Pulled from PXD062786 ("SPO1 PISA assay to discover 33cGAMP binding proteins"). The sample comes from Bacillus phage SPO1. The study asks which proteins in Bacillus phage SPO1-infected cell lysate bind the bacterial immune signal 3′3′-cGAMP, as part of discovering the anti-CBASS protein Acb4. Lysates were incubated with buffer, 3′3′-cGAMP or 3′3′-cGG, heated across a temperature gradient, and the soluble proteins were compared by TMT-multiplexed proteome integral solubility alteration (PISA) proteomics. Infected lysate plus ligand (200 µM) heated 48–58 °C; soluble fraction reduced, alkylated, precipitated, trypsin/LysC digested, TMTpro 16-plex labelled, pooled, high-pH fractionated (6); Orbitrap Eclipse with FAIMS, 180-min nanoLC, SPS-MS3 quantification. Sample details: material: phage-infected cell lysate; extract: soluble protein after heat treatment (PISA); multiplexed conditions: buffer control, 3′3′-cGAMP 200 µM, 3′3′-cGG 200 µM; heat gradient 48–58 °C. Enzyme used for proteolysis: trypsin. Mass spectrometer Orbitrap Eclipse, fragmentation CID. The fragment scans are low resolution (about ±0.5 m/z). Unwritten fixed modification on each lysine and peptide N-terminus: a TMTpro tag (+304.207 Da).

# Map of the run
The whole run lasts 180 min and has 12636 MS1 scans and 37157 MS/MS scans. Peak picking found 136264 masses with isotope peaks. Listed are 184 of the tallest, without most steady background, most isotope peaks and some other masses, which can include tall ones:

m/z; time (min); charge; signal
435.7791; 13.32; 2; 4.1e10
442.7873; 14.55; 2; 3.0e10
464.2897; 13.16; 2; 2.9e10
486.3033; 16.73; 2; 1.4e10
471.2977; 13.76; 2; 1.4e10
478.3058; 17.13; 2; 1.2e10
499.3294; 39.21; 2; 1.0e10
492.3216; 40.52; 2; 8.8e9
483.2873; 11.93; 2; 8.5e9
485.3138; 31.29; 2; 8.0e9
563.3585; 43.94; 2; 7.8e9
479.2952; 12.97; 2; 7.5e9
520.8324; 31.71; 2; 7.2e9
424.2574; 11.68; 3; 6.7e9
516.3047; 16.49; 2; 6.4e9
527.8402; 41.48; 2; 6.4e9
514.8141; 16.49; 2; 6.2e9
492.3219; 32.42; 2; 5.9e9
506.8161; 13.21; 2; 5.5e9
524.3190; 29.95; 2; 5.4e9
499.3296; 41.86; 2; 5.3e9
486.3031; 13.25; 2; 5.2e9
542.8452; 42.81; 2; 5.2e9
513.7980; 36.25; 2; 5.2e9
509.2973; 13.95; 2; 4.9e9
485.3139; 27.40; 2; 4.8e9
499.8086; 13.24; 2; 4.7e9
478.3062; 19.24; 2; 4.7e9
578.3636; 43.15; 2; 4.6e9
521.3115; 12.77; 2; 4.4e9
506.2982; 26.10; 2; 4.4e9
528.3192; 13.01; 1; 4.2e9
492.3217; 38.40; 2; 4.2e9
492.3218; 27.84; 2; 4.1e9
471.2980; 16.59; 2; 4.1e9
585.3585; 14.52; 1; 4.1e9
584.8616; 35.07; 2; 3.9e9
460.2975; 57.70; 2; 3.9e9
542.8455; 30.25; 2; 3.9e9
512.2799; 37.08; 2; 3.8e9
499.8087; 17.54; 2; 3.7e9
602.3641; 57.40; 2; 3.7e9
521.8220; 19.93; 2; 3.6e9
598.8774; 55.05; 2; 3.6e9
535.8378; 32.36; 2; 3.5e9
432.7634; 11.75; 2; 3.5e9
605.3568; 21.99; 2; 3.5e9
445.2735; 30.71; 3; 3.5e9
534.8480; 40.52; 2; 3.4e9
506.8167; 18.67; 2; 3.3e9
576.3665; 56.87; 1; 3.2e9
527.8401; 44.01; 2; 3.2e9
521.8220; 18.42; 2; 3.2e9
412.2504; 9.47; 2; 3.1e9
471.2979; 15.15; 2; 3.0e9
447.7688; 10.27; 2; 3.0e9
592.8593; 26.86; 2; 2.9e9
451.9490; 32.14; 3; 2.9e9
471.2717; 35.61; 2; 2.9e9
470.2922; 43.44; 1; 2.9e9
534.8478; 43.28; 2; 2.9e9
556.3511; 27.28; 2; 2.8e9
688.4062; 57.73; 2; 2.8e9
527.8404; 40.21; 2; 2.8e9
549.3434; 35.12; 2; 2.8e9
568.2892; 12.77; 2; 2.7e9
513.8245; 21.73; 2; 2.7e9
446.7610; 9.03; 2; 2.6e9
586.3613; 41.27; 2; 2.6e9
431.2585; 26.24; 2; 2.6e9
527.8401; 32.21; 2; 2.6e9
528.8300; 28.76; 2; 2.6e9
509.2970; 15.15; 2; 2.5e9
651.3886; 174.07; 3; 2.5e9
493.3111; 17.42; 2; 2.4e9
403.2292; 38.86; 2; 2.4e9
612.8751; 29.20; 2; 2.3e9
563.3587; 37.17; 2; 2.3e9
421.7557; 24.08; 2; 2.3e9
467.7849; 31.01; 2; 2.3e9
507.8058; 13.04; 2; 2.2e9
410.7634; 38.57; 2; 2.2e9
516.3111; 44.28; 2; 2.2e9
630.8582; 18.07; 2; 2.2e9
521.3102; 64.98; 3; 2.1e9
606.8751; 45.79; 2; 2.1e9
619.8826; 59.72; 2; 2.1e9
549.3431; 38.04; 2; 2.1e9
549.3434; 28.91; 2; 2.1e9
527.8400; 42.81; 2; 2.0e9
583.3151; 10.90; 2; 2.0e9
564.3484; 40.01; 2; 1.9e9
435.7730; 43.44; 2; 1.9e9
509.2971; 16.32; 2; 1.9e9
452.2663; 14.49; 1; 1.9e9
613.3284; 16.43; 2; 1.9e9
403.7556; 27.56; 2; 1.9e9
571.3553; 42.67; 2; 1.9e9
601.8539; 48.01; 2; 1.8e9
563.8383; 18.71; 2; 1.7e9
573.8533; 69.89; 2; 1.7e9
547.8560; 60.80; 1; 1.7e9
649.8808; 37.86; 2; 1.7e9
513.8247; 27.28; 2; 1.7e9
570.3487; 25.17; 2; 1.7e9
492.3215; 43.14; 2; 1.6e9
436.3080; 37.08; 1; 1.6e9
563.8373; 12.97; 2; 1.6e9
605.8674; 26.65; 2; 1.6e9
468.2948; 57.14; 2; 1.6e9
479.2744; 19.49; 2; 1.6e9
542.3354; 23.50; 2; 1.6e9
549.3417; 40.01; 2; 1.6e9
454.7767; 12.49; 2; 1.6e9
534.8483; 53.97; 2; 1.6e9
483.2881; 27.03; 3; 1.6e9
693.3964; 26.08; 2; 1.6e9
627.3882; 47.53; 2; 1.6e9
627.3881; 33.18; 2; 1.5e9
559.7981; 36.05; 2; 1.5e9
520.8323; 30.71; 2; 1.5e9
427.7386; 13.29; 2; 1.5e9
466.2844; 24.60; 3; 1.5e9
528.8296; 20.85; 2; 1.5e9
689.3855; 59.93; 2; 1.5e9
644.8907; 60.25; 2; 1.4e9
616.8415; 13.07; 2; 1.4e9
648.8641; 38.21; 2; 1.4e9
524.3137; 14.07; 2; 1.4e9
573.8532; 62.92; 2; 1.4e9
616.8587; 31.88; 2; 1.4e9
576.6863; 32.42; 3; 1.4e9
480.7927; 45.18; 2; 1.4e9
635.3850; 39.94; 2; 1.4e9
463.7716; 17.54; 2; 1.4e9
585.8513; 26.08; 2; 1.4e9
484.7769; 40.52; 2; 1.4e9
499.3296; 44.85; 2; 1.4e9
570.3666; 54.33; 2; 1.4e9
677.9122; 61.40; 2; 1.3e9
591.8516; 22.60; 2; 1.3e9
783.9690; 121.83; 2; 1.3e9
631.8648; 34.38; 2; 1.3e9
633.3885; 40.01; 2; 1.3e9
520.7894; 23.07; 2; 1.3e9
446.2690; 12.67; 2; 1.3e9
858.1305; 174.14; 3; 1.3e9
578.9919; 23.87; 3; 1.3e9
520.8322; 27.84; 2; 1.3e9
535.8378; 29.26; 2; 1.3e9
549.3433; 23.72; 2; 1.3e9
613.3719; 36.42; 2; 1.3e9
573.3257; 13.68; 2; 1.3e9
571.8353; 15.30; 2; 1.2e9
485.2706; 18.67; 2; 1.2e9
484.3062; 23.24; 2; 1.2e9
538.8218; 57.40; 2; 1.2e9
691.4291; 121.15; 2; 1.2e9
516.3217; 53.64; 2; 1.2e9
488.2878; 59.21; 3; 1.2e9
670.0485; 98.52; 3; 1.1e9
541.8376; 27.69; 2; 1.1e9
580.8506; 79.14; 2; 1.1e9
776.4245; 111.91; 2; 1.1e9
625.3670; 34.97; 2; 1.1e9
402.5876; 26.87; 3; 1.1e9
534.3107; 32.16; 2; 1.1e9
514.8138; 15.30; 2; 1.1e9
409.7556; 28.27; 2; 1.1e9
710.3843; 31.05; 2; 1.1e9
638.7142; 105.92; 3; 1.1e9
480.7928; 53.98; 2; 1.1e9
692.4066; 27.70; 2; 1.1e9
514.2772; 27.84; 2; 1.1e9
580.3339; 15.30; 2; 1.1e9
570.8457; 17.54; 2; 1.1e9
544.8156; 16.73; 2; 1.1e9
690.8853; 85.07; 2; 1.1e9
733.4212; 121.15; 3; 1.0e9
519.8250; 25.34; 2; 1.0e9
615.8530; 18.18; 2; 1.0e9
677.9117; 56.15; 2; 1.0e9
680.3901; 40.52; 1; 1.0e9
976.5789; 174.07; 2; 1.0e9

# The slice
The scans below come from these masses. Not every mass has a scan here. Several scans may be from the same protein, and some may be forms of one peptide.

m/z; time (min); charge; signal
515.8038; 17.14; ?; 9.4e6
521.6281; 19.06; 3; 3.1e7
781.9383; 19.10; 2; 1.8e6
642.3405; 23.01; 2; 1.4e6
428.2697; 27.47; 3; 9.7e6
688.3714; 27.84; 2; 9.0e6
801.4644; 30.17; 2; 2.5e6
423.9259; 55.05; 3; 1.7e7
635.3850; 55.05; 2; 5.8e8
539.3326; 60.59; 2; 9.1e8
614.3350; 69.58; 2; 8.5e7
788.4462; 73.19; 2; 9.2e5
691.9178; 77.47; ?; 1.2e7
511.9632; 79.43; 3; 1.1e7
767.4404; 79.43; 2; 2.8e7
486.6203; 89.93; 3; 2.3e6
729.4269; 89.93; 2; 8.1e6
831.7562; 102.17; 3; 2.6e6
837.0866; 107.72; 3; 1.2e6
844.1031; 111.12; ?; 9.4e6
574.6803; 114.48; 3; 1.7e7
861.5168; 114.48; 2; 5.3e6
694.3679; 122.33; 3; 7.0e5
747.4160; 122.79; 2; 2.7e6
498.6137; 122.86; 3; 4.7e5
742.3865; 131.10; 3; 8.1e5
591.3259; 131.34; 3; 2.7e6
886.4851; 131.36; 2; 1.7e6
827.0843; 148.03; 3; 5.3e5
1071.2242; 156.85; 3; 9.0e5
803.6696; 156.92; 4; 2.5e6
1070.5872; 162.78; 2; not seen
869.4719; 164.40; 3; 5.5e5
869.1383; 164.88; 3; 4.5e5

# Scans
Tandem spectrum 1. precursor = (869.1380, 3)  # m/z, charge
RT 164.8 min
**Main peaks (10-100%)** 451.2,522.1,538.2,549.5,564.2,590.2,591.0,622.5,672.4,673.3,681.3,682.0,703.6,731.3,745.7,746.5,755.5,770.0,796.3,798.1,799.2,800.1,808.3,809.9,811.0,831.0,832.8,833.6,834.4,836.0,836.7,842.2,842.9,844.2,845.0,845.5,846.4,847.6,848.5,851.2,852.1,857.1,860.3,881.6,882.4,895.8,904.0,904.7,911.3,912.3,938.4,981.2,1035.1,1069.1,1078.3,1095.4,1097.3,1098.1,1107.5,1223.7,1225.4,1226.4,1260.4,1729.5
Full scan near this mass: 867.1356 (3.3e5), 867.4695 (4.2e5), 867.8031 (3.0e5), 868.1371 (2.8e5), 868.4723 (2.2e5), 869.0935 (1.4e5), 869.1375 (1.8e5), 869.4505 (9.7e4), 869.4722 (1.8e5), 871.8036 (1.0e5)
Match: VNQIGTLTETFDAIEM[+15.9949]AK, probability 0.99
Labelled peaks: {"451.2": "y1", "522.1": "y2", "798.1": "y4", "911.3": "y5", "1097.3": "y7", "1260.4": "b9", "681.3": "b10++", "847.6": "b13++", "904.7": "b14++", "1078.3": "b17++", "672.4": "b10-H2O++", "745.7": "b11-H2O++", "1069.1": "b17-H2O++", "799.2": "y4 isotope", "912.3": "y5 isotope", "1098.1": "y7 isotope"}

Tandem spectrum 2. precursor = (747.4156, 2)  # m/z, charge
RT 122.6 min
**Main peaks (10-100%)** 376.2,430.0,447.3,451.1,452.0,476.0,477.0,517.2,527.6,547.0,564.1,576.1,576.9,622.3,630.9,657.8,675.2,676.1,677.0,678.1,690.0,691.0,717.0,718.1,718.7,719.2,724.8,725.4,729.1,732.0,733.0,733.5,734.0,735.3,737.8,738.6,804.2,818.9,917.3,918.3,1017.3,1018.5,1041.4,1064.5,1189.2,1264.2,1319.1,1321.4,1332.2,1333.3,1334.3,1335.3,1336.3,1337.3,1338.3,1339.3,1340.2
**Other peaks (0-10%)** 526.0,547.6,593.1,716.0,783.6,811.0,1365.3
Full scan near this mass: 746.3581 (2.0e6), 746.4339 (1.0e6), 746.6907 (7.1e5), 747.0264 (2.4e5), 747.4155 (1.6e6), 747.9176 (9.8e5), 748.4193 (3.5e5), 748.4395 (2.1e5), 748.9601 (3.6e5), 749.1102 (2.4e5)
Match: GDVVEIFPASR, probability 0.95
Labelled peaks: {"430.0": "y4", "576.9": "y5", "690.0": "y6", "918.3": "y8", "1017.3": "y9", "477.0": "b2", "576.1": "b3", "675.2": "b4", "804.2": "b5", "917.3": "b6", "1064.5": "b7", "691.0": "y6 isotope", "1018.5": "y9 isotope"}

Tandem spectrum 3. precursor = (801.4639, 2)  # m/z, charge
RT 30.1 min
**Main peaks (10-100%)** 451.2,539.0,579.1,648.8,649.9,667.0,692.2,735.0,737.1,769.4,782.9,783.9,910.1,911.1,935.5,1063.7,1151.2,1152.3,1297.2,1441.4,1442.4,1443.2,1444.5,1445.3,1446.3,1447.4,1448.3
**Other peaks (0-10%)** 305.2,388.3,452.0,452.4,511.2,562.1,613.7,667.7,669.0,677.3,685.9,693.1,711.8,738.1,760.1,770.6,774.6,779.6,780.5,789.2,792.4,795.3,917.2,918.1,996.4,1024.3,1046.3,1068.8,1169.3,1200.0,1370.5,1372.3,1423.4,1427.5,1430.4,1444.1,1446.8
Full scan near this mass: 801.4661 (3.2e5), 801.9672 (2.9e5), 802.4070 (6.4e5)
Match: unknown

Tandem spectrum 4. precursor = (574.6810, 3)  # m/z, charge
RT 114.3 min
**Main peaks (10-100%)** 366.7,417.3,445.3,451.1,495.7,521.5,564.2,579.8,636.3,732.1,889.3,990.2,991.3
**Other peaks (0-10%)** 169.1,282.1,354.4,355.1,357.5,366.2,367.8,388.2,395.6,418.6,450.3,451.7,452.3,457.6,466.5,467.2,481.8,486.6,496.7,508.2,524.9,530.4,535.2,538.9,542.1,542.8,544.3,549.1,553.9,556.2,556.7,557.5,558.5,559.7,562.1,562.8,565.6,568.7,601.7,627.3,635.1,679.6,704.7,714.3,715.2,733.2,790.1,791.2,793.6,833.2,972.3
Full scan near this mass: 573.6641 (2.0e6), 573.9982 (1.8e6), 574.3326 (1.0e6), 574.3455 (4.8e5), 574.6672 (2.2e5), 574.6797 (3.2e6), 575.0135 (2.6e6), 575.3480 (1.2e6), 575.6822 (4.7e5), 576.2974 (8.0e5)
Match: ENIEVTPALK, probability 0.99
Labelled peaks: {"451.1": "y1", "564.2": "y2", "635.1": "y3", "732.1": "y4", "366.7": "y4++", "833.2": "y5", "417.3": "y5++", "466.5": "y6++", "790.1": "b4", "889.3": "b5", "445.3": "b5++", "990.2": "b6", "495.7": "b6++", "544.3": "b7++", "579.8": "b8++", "636.3": "b9++", "486.6": "b6-H2O++", "535.2": "b7-H2O++", "733.2": "y4 isotope", "791.2": "b4 isotope", "991.3": "b6 isotope"}

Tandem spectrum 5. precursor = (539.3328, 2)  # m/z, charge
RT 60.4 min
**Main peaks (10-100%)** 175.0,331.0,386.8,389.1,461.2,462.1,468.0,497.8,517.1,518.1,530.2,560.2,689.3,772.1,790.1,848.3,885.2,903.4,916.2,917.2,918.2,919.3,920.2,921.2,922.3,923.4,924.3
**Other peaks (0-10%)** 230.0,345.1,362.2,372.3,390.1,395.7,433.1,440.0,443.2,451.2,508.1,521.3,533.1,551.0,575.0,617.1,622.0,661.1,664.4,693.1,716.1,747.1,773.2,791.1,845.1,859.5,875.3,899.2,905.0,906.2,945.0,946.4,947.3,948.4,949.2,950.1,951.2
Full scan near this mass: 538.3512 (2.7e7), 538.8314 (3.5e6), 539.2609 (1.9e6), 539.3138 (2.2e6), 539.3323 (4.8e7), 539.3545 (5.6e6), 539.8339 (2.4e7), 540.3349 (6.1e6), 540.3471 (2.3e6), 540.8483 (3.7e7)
Match: GVVETLR, probability 0.99
Labelled peaks: {"175.0": "y1", "389.1": "y3", "617.1": "y5", "362.2": "b1", "461.2": "b2", "560.2": "b3", "689.3": "b4", "903.4": "b6", "443.2": "b2-H2O", "530.2": "precursor-H2O++", "390.1": "y3 isotope"}

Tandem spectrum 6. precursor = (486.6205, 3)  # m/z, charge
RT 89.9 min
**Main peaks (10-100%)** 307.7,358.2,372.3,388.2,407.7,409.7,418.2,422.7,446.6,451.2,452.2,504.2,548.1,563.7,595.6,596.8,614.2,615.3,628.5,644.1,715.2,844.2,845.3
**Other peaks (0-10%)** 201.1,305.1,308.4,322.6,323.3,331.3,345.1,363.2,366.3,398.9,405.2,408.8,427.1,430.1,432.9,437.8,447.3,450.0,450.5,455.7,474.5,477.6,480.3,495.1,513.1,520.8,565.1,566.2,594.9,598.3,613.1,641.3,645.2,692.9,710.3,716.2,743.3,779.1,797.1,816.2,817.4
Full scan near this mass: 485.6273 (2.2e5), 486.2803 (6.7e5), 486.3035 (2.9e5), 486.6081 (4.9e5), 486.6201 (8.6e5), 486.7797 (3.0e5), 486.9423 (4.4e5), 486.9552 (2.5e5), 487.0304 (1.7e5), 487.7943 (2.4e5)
Match: IPEAEYK, probability 0.99
Labelled peaks: {"451.2": "y1", "614.2": "y2", "307.7": "y2++", "743.3": "y3", "372.3": "y3++", "407.7": "y4++", "520.8": "y6++", "418.2": "b1", "644.1": "b3", "715.2": "b4", "358.2": "b4++", "844.2": "b5", "422.7": "b5++", "504.2": "b6++", "452.2": "y1 isotope", "615.3": "y2 isotope", "645.2": "b3 isotope", "716.2": "b4 isotope", "845.3": "b5 isotope"}

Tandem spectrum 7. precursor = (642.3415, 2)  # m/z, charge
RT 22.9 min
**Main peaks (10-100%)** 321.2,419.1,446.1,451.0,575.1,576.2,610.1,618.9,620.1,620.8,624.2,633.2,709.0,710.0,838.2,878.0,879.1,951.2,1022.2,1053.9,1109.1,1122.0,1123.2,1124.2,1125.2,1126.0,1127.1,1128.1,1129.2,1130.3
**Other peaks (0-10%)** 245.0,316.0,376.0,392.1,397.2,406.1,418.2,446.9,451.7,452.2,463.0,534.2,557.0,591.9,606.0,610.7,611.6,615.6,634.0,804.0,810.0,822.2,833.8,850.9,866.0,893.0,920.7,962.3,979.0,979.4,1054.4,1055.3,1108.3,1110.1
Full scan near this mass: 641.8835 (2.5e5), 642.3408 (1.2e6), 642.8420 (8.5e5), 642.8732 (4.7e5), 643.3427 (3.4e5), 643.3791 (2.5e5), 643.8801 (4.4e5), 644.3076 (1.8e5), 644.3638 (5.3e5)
Match: TSTDEIASR, probability 0.95
Labelled peaks: {"446.1": "y4", "575.1": "y5", "878.0": "y8", "406.1": "b1", "709.0": "b4", "838.2": "b5", "951.2": "b6", "1022.2": "b7", "1109.1": "b8", "245.0": "y2-NH3", "316.0": "y3-NH3", "557.0": "y5-H2O", "633.2": "precursor-H2O++", "446.9": "y4 isotope", "710.0": "b4 isotope", "879.1": "y8 isotope", "1110.1": "b8 isotope"}

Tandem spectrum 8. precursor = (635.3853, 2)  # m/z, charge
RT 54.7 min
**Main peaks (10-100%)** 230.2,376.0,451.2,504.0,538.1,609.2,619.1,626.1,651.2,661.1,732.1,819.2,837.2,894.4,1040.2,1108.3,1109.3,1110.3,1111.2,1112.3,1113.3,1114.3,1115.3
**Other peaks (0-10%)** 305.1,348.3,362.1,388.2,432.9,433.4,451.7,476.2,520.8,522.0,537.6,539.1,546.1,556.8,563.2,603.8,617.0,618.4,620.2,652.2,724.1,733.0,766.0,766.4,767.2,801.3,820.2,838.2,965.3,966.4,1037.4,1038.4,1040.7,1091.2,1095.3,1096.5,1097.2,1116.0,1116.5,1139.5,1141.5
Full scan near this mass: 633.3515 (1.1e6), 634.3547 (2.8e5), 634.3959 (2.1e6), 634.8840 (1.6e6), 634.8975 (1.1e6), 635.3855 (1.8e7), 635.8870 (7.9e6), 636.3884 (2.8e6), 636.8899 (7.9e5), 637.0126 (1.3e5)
Match: AGADLSK, probability 0.99
Labelled peaks: {"451.2": "y1", "538.1": "y2", "651.2": "y3", "766.0": "y4", "837.2": "y5", "894.4": "y6", "376.0": "b1", "432.9": "b2", "504.0": "b3", "619.1": "b4", "732.1": "b5", "819.2": "b6", "801.3": "b6-H2O", "348.3": "a1", "476.2": "a3", "626.1": "precursor-H2O++", "539.1": "y2 isotope", "620.2": "b4 isotope", "652.2": "y3 isotope", "733.0": "b5 isotope", "838.2": "y5 isotope"}

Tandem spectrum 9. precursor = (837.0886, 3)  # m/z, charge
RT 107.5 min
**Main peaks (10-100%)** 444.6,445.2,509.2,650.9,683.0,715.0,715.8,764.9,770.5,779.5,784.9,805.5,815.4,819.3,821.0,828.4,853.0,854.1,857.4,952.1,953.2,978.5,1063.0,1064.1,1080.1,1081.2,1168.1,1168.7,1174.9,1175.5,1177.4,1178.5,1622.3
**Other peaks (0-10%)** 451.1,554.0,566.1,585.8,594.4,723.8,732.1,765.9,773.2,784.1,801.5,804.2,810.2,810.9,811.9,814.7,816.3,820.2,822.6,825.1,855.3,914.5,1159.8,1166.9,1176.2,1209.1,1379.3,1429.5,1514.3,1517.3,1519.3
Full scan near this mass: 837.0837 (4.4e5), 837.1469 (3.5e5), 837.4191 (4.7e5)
Match: RPNTDELGLEQVGIEM[+31.9898]TDR, probability 0.85; or something unlisted, probability 0.15
Labelled peaks: {"554.0": "y4", "853.0": "y7", "773.2": "b4", "444.6": "b5++", "509.2": "b6++", "566.1": "b7++", "594.4": "b8++", "650.9": "b9++", "715.8": "b10++", "779.5": "b11++", "857.4": "b13++", "914.5": "b14++", "978.5": "b15++", "1168.1": "b18++", "770.5": "b11-H2O++", "854.1": "y7 isotope"}

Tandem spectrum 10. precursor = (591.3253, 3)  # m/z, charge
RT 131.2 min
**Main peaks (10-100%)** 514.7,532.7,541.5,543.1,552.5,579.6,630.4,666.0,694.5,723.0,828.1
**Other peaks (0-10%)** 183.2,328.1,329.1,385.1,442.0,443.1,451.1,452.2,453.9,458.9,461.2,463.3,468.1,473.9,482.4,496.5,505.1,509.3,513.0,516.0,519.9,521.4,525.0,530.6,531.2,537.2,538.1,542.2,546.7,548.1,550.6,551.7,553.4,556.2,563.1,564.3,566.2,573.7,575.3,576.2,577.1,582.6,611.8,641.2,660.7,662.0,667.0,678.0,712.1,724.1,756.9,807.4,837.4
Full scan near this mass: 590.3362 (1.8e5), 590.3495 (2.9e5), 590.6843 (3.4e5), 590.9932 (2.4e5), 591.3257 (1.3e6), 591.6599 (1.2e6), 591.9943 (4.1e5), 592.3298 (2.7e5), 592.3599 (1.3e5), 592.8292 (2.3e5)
Match: FAHTDAIAQAGGPLV, probability 0.99
Labelled peaks: {"328.1": "y3", "385.1": "y4", "442.0": "y5", "513.0": "y6", "660.7": "y14++", "530.6": "b7++", "566.2": "b8++", "630.4": "b9++", "666.0": "b10++", "694.5": "b11++", "723.0": "b12++", "828.1": "b14++", "505.1": "b2-H2O", "443.1": "y5 isotope"}

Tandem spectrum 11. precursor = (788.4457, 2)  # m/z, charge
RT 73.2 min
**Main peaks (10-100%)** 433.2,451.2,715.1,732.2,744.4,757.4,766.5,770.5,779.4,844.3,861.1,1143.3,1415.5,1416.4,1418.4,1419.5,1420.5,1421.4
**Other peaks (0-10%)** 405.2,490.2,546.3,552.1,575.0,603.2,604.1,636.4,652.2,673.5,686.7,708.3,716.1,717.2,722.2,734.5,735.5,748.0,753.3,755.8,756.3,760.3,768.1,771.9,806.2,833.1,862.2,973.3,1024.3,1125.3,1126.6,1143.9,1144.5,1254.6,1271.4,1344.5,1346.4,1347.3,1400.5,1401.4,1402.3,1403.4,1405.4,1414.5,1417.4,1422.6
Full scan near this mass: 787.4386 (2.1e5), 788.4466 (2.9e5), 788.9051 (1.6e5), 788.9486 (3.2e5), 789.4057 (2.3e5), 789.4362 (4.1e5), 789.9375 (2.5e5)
Match: QGIEEYTK, probability 0.99
Labelled peaks: {"451.2": "y1", "552.1": "y2", "844.3": "y4", "973.3": "y5", "1143.3": "y7", "490.2": "b2", "603.2": "b3", "732.2": "b4", "861.1": "b5", "1024.3": "b6", "1125.3": "b7", "405.2": "a1", "433.2": "b1 or y1-H2O", "715.1": "y3 or b4-NH3", "779.4": "precursor-H2O++", "604.1": "b3 isotope", "862.2": "b5 isotope"}

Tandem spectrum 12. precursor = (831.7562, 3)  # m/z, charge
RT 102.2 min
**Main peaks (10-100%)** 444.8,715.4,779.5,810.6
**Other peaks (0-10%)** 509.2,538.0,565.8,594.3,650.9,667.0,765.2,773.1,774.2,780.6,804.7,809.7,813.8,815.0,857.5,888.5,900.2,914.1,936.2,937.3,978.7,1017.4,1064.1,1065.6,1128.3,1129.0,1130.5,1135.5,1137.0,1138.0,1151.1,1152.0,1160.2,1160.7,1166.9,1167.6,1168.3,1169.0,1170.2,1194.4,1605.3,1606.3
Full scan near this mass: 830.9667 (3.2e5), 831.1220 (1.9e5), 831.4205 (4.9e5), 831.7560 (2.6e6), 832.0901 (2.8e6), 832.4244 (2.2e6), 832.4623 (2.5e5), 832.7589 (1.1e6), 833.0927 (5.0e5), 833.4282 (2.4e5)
Compared with scan 9, the neutral mass is about 16.00 Da lighter. Recurring here: scan 9's b5++, b7++, b8++, b9++, b10++, b11++, b13++ and b15++. Moved by the same mass, divided by the ion's charge: scan 9's b18++ to 1160.2.
Match: RPNTDELGLEQVGIEM[+15.9949]TDR, probability 0.99
Labelled peaks: {"936.2": "y8", "773.1": "b4", "444.8": "b5++", "565.8": "b7++", "594.3": "b8++", "650.9": "b9++", "715.4": "b10++", "779.5": "b11++", "857.5": "b13++", "978.7": "b15++", "1160.2": "b18++", "774.2": "b4 isotope", "937.3": "y8 isotope"}

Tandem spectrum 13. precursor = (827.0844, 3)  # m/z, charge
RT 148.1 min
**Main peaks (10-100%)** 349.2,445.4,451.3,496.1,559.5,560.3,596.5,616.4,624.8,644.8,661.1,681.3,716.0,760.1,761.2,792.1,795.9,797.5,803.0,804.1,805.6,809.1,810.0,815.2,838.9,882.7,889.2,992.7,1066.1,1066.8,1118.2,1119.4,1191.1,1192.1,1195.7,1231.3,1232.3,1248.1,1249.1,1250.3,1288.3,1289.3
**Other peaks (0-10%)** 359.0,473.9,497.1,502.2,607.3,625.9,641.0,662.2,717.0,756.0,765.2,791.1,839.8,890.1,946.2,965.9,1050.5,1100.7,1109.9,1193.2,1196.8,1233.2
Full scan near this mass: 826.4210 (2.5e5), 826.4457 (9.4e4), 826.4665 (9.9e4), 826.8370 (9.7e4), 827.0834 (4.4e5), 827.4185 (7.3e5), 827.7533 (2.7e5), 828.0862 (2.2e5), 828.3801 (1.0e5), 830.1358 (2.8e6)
Match: GVSIVEGGDIGPQYSGYFSSR, probability 0.99
Labelled peaks: {"496.1": "y4", "716.0": "y6", "803.0": "y7", "1191.1": "y10", "596.5": "y10++", "1248.1": "y11", "624.8": "y11++", "681.3": "y12++", "795.9": "y15++", "661.1": "b4", "760.1": "b5", "889.2": "b6", "946.2": "b7", "1118.2": "b9", "1231.3": "b10", "616.4": "b10++", "1288.3": "b11", "644.8": "b11++", "838.9": "b14++", "882.7": "b15++", "992.7": "b17++", "1066.1": "b18++", "641.0": "y5-H2O", "497.1": "y4 isotope", "662.2": "b4 isotope", "717.0": "y6 isotope", "1232.3": "b10 isotope", "1289.3": "b11 isotope"}

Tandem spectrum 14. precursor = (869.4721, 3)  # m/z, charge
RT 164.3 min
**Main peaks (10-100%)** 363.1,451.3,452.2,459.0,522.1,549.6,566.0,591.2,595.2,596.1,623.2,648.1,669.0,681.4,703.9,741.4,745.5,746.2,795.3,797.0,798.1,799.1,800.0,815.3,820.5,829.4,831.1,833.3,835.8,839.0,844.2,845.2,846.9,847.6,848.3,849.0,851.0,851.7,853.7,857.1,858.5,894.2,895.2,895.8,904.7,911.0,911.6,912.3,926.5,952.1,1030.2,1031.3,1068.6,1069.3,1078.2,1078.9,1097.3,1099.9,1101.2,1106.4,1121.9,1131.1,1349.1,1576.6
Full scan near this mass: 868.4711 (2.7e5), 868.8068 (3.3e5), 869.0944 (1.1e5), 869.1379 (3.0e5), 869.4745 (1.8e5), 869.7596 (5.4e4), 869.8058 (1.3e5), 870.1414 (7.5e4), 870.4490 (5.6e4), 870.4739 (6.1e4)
Match: VNQIGTLTETFDAIEM[+15.9949]AK isolated at M+1, probability 0.99
Labelled peaks: {"451.3": "y1", "522.1": "y2", "669.0": "y3", "798.1": "y4", "911.0": "y5", "1097.3": "y7", "1101.2": "y17++", "1030.2": "b7", "681.4": "b10++", "848.3": "b13++", "904.7": "b14++", "1078.2": "b17++", "894.2": "y5-NH3", "799.1": "y4 isotope"}

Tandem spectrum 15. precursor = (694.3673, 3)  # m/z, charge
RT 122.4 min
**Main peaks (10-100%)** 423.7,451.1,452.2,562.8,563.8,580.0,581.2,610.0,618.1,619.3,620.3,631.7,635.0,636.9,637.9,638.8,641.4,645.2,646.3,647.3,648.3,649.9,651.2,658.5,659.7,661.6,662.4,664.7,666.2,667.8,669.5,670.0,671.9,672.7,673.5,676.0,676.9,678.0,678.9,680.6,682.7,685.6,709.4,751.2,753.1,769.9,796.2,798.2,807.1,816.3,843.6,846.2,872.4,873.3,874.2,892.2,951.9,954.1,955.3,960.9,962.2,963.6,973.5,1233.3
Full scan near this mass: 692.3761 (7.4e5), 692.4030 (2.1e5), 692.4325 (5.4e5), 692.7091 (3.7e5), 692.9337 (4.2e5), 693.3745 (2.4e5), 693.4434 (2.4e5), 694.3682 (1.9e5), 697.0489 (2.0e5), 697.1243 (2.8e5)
Match: WSGPLQFDHEEK, probability 0.95
Labelled peaks: {"451.1": "y1", "709.4": "y3", "619.3": "y7++", "796.2": "y11++", "973.5": "b6", "751.2": "b10++", "807.1": "b11-H2O++", "452.2": "y1 isotope"}

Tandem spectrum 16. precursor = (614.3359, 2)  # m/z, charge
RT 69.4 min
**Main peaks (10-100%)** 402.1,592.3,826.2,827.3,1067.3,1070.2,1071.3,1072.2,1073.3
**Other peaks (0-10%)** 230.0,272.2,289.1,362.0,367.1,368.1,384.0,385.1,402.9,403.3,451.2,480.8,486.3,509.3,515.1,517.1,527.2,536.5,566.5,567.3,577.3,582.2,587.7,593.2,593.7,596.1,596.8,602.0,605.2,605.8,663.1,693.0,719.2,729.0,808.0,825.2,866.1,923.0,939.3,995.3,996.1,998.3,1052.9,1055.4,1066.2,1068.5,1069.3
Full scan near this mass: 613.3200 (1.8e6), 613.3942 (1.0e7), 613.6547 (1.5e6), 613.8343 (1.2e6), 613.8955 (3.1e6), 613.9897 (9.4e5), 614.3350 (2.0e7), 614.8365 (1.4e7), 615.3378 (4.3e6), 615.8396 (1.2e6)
Match: GFTTDIGGR, probability 0.99
Labelled peaks: {"402.1": "y4", "719.2": "y7", "362.0": "b1", "509.3": "b2", "826.2": "b5", "939.3": "b6", "385.1": "y4-NH3", "592.3": "b3-H2O", "582.2": "a3", "605.2": "precursor-H2O++", "593.2": "b3-H2O isotope", "827.3": "b5 isotope"}

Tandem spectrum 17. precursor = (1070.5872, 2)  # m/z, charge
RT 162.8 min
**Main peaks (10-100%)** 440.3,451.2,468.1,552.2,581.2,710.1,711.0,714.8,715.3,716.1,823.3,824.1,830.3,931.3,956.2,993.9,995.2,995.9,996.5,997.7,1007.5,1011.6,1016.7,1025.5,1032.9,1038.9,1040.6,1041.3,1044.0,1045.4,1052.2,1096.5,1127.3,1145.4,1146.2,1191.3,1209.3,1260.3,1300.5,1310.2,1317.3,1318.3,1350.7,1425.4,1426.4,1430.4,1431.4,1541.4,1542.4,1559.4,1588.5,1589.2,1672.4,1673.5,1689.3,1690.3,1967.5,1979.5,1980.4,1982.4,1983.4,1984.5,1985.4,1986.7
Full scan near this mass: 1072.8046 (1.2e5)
Match: YIEIGDTLTDYTK, probability 0.99
Labelled peaks: {"451.2": "y1", "552.2": "y2", "715.3": "y3", "830.3": "y4", "931.3": "y5", "1145.4": "y7", "1260.3": "y8", "1317.3": "y9", "1430.4": "y10", "1559.4": "y11", "468.1": "b1", "581.2": "b2", "710.1": "b3", "823.3": "b4", "995.2": "b6", "1096.5": "b7", "1209.3": "b8", "1425.4": "b10", "1588.5": "b11", "1300.5": "y9-NH3", "711.0": "b3 isotope", "716.1": "y3 isotope", "824.1": "b4 isotope", "1318.3": "y9 isotope", "1426.4": "b10 isotope", "1431.4": "y10 isotope"}

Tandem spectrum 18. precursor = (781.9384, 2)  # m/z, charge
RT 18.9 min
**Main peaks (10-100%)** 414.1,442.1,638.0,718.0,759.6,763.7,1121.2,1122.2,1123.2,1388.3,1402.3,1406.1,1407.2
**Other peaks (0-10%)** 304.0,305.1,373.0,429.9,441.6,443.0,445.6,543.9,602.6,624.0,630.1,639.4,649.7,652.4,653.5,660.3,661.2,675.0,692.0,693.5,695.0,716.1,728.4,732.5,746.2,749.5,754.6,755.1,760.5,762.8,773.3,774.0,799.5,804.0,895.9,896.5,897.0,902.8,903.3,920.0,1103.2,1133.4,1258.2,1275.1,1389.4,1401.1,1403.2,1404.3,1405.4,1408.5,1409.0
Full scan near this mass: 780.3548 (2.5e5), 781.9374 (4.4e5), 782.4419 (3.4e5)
Match: HPQHVTEAALR, probability 0.99
Labelled peaks: {"429.9": "y4", "660.3": "y6", "759.6": "y7", "896.5": "y8", "1121.2": "y10", "442.1": "b1", "903.3": "b5", "1133.4": "b7", "1388.3": "b10", "414.1": "a1", "443.0": "b1 isotope", "661.2": "y6 isotope", "760.5": "y7 isotope", "1122.2": "y10 isotope", "1389.4": "b10 isotope"}

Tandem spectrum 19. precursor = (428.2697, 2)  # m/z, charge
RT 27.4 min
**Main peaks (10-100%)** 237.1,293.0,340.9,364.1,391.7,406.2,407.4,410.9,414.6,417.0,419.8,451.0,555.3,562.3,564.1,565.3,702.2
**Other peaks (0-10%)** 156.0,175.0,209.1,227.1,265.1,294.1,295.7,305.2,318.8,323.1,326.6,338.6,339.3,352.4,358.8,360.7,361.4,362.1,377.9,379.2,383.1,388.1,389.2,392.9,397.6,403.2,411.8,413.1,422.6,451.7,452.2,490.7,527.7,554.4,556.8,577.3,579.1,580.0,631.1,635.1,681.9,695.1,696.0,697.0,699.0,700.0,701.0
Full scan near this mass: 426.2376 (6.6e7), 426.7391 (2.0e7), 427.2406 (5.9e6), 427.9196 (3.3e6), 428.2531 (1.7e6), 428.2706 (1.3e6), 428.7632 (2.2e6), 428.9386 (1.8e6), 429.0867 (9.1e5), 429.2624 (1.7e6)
Match: unidentified

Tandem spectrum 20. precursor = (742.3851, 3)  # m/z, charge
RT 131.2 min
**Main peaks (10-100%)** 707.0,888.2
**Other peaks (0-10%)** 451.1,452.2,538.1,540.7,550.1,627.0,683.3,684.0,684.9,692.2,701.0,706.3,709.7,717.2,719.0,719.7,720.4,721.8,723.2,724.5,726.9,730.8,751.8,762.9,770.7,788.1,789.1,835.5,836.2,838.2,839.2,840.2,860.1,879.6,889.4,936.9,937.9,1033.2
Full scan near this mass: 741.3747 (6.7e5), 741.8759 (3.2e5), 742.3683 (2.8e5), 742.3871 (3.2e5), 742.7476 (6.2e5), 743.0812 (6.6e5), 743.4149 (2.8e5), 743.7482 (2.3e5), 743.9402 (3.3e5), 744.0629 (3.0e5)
Match: YEDQPISDLASPIAASSR isolated at M+1, probability 0.60; or something unlisted, probability 0.40
Labelled peaks: {"701.0": "y7", "719.0": "b10++"}

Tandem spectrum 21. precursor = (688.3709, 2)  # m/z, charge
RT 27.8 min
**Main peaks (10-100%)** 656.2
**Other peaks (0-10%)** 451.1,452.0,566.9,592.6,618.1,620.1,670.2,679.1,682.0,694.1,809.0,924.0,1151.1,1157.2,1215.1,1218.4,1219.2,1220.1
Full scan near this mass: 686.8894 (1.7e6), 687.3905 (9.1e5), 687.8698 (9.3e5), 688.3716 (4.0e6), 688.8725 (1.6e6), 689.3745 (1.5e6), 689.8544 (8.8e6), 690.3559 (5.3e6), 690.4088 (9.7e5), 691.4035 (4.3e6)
Match: M[+15.9949]DDGSVK, probability 0.90
Labelled peaks: {"451.1": "y1", "809.0": "b5-NH3", "679.1": "precursor-H2O++"}

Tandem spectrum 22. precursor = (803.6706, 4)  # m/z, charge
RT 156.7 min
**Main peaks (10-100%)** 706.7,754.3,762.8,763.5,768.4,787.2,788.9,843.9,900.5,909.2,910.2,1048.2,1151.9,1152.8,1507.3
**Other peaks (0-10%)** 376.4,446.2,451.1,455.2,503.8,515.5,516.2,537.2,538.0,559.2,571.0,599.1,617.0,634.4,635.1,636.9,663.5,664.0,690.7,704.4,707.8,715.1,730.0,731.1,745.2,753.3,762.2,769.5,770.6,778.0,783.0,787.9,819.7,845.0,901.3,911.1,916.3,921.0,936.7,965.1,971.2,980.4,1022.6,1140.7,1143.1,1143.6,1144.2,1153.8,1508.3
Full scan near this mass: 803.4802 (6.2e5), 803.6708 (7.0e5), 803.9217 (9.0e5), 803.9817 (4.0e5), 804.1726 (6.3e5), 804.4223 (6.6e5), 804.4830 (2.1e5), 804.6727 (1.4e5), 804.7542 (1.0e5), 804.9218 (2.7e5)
Match: STSDTIPYNEILNDNISLEHEAK, probability 0.90
Labelled peaks: {"788.9": "y4", "787.2": "y11++", "843.9": "y12++", "965.1": "y14++", "1151.9": "y17++", "909.2": "b6", "455.2": "b6++", "706.7": "b10++", "763.5": "b11++", "1048.2": "b16++", "634.4": "y3-NH3", "754.3": "b11-H2O++", "768.4": "y17+++ or a5", "900.5": "y13++ or y5-NH3", "910.2": "b6 isotope"}

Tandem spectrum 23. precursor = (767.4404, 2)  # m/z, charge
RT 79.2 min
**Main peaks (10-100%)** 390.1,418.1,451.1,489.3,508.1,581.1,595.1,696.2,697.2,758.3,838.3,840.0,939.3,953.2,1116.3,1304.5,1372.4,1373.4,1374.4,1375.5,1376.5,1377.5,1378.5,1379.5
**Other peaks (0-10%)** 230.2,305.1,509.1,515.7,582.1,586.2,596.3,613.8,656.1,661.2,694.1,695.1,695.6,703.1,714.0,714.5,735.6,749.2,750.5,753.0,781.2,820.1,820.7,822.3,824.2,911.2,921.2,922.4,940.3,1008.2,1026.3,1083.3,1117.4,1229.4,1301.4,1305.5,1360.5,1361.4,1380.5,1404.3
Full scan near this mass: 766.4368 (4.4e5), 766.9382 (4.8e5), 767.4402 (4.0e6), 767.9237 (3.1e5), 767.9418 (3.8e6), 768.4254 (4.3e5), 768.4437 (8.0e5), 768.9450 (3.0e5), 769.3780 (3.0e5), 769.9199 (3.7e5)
Match: IYDGSVSGK, probability 0.99
Labelled peaks: {"451.1": "y1", "508.1": "y2", "595.1": "y3", "694.1": "y4", "781.2": "y5", "838.3": "y6", "953.2": "y7", "1116.3": "y8", "418.1": "b1", "581.1": "b2", "696.2": "b3", "939.3": "b6", "1026.3": "b7", "1083.3": "b8", "822.3": "b5-H2O", "921.2": "b6-H2O", "390.1": "a1", "758.3": "precursor-H2O++", "509.1": "y2 isotope", "582.1": "b2 isotope", "695.1": "y4 isotope", "697.2": "b3 isotope", "922.4": "b6-H2O isotope", "940.3": "b6 isotope", "1117.4": "y8 isotope"}

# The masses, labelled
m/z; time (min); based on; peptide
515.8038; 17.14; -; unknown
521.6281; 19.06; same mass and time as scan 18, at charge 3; HPQHVTEAALR
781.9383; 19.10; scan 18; HPQHVTEAALR
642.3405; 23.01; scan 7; TSTDEIASR
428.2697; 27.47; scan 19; unknown
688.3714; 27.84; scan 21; M[+15.9949]DDGSVK
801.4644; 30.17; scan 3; unknown
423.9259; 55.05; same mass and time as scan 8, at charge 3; AGADLSK
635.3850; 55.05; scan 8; AGADLSK
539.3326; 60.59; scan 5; GVVETLR
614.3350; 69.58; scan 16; GFTTDIGGR
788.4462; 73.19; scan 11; QGIEEYTK
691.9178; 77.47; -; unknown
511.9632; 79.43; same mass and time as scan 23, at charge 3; IYDGSVSGK
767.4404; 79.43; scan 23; IYDGSVSGK
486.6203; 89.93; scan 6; IPEAEYK
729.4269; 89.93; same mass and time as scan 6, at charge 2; IPEAEYK
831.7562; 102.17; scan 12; RPNTDELGLEQVGIEM[+15.9949]TDR
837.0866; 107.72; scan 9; RPNTDELGLEQVGIEM[+31.9898]TDR
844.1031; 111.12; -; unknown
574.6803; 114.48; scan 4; ENIEVTPALK
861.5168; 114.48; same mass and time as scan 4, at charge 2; ENIEVTPALK
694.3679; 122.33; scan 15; WSGPLQFDHEEK
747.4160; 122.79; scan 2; GDVVEIFPASR
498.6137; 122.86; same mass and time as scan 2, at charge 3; GDVVEIFPASR
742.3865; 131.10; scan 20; YEDQPISDLASPIAASSR isolated at M+1 (uncertain)
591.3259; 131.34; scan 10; FAHTDAIAQAGGPLV
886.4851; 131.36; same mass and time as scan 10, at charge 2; FAHTDAIAQAGGPLV
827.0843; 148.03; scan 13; GVSIVEGGDIGPQYSGYFSSR
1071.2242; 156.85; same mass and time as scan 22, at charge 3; STSDTIPYNEILNDNISLEHEAK
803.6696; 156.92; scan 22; STSDTIPYNEILNDNISLEHEAK
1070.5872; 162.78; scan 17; YIEIGDTLTDYTK
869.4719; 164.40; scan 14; VNQIGTLTETFDAIEM[+15.9949]AK isolated at M+1
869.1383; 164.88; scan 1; VNQIGTLTETFDAIEM[+15.9949]AK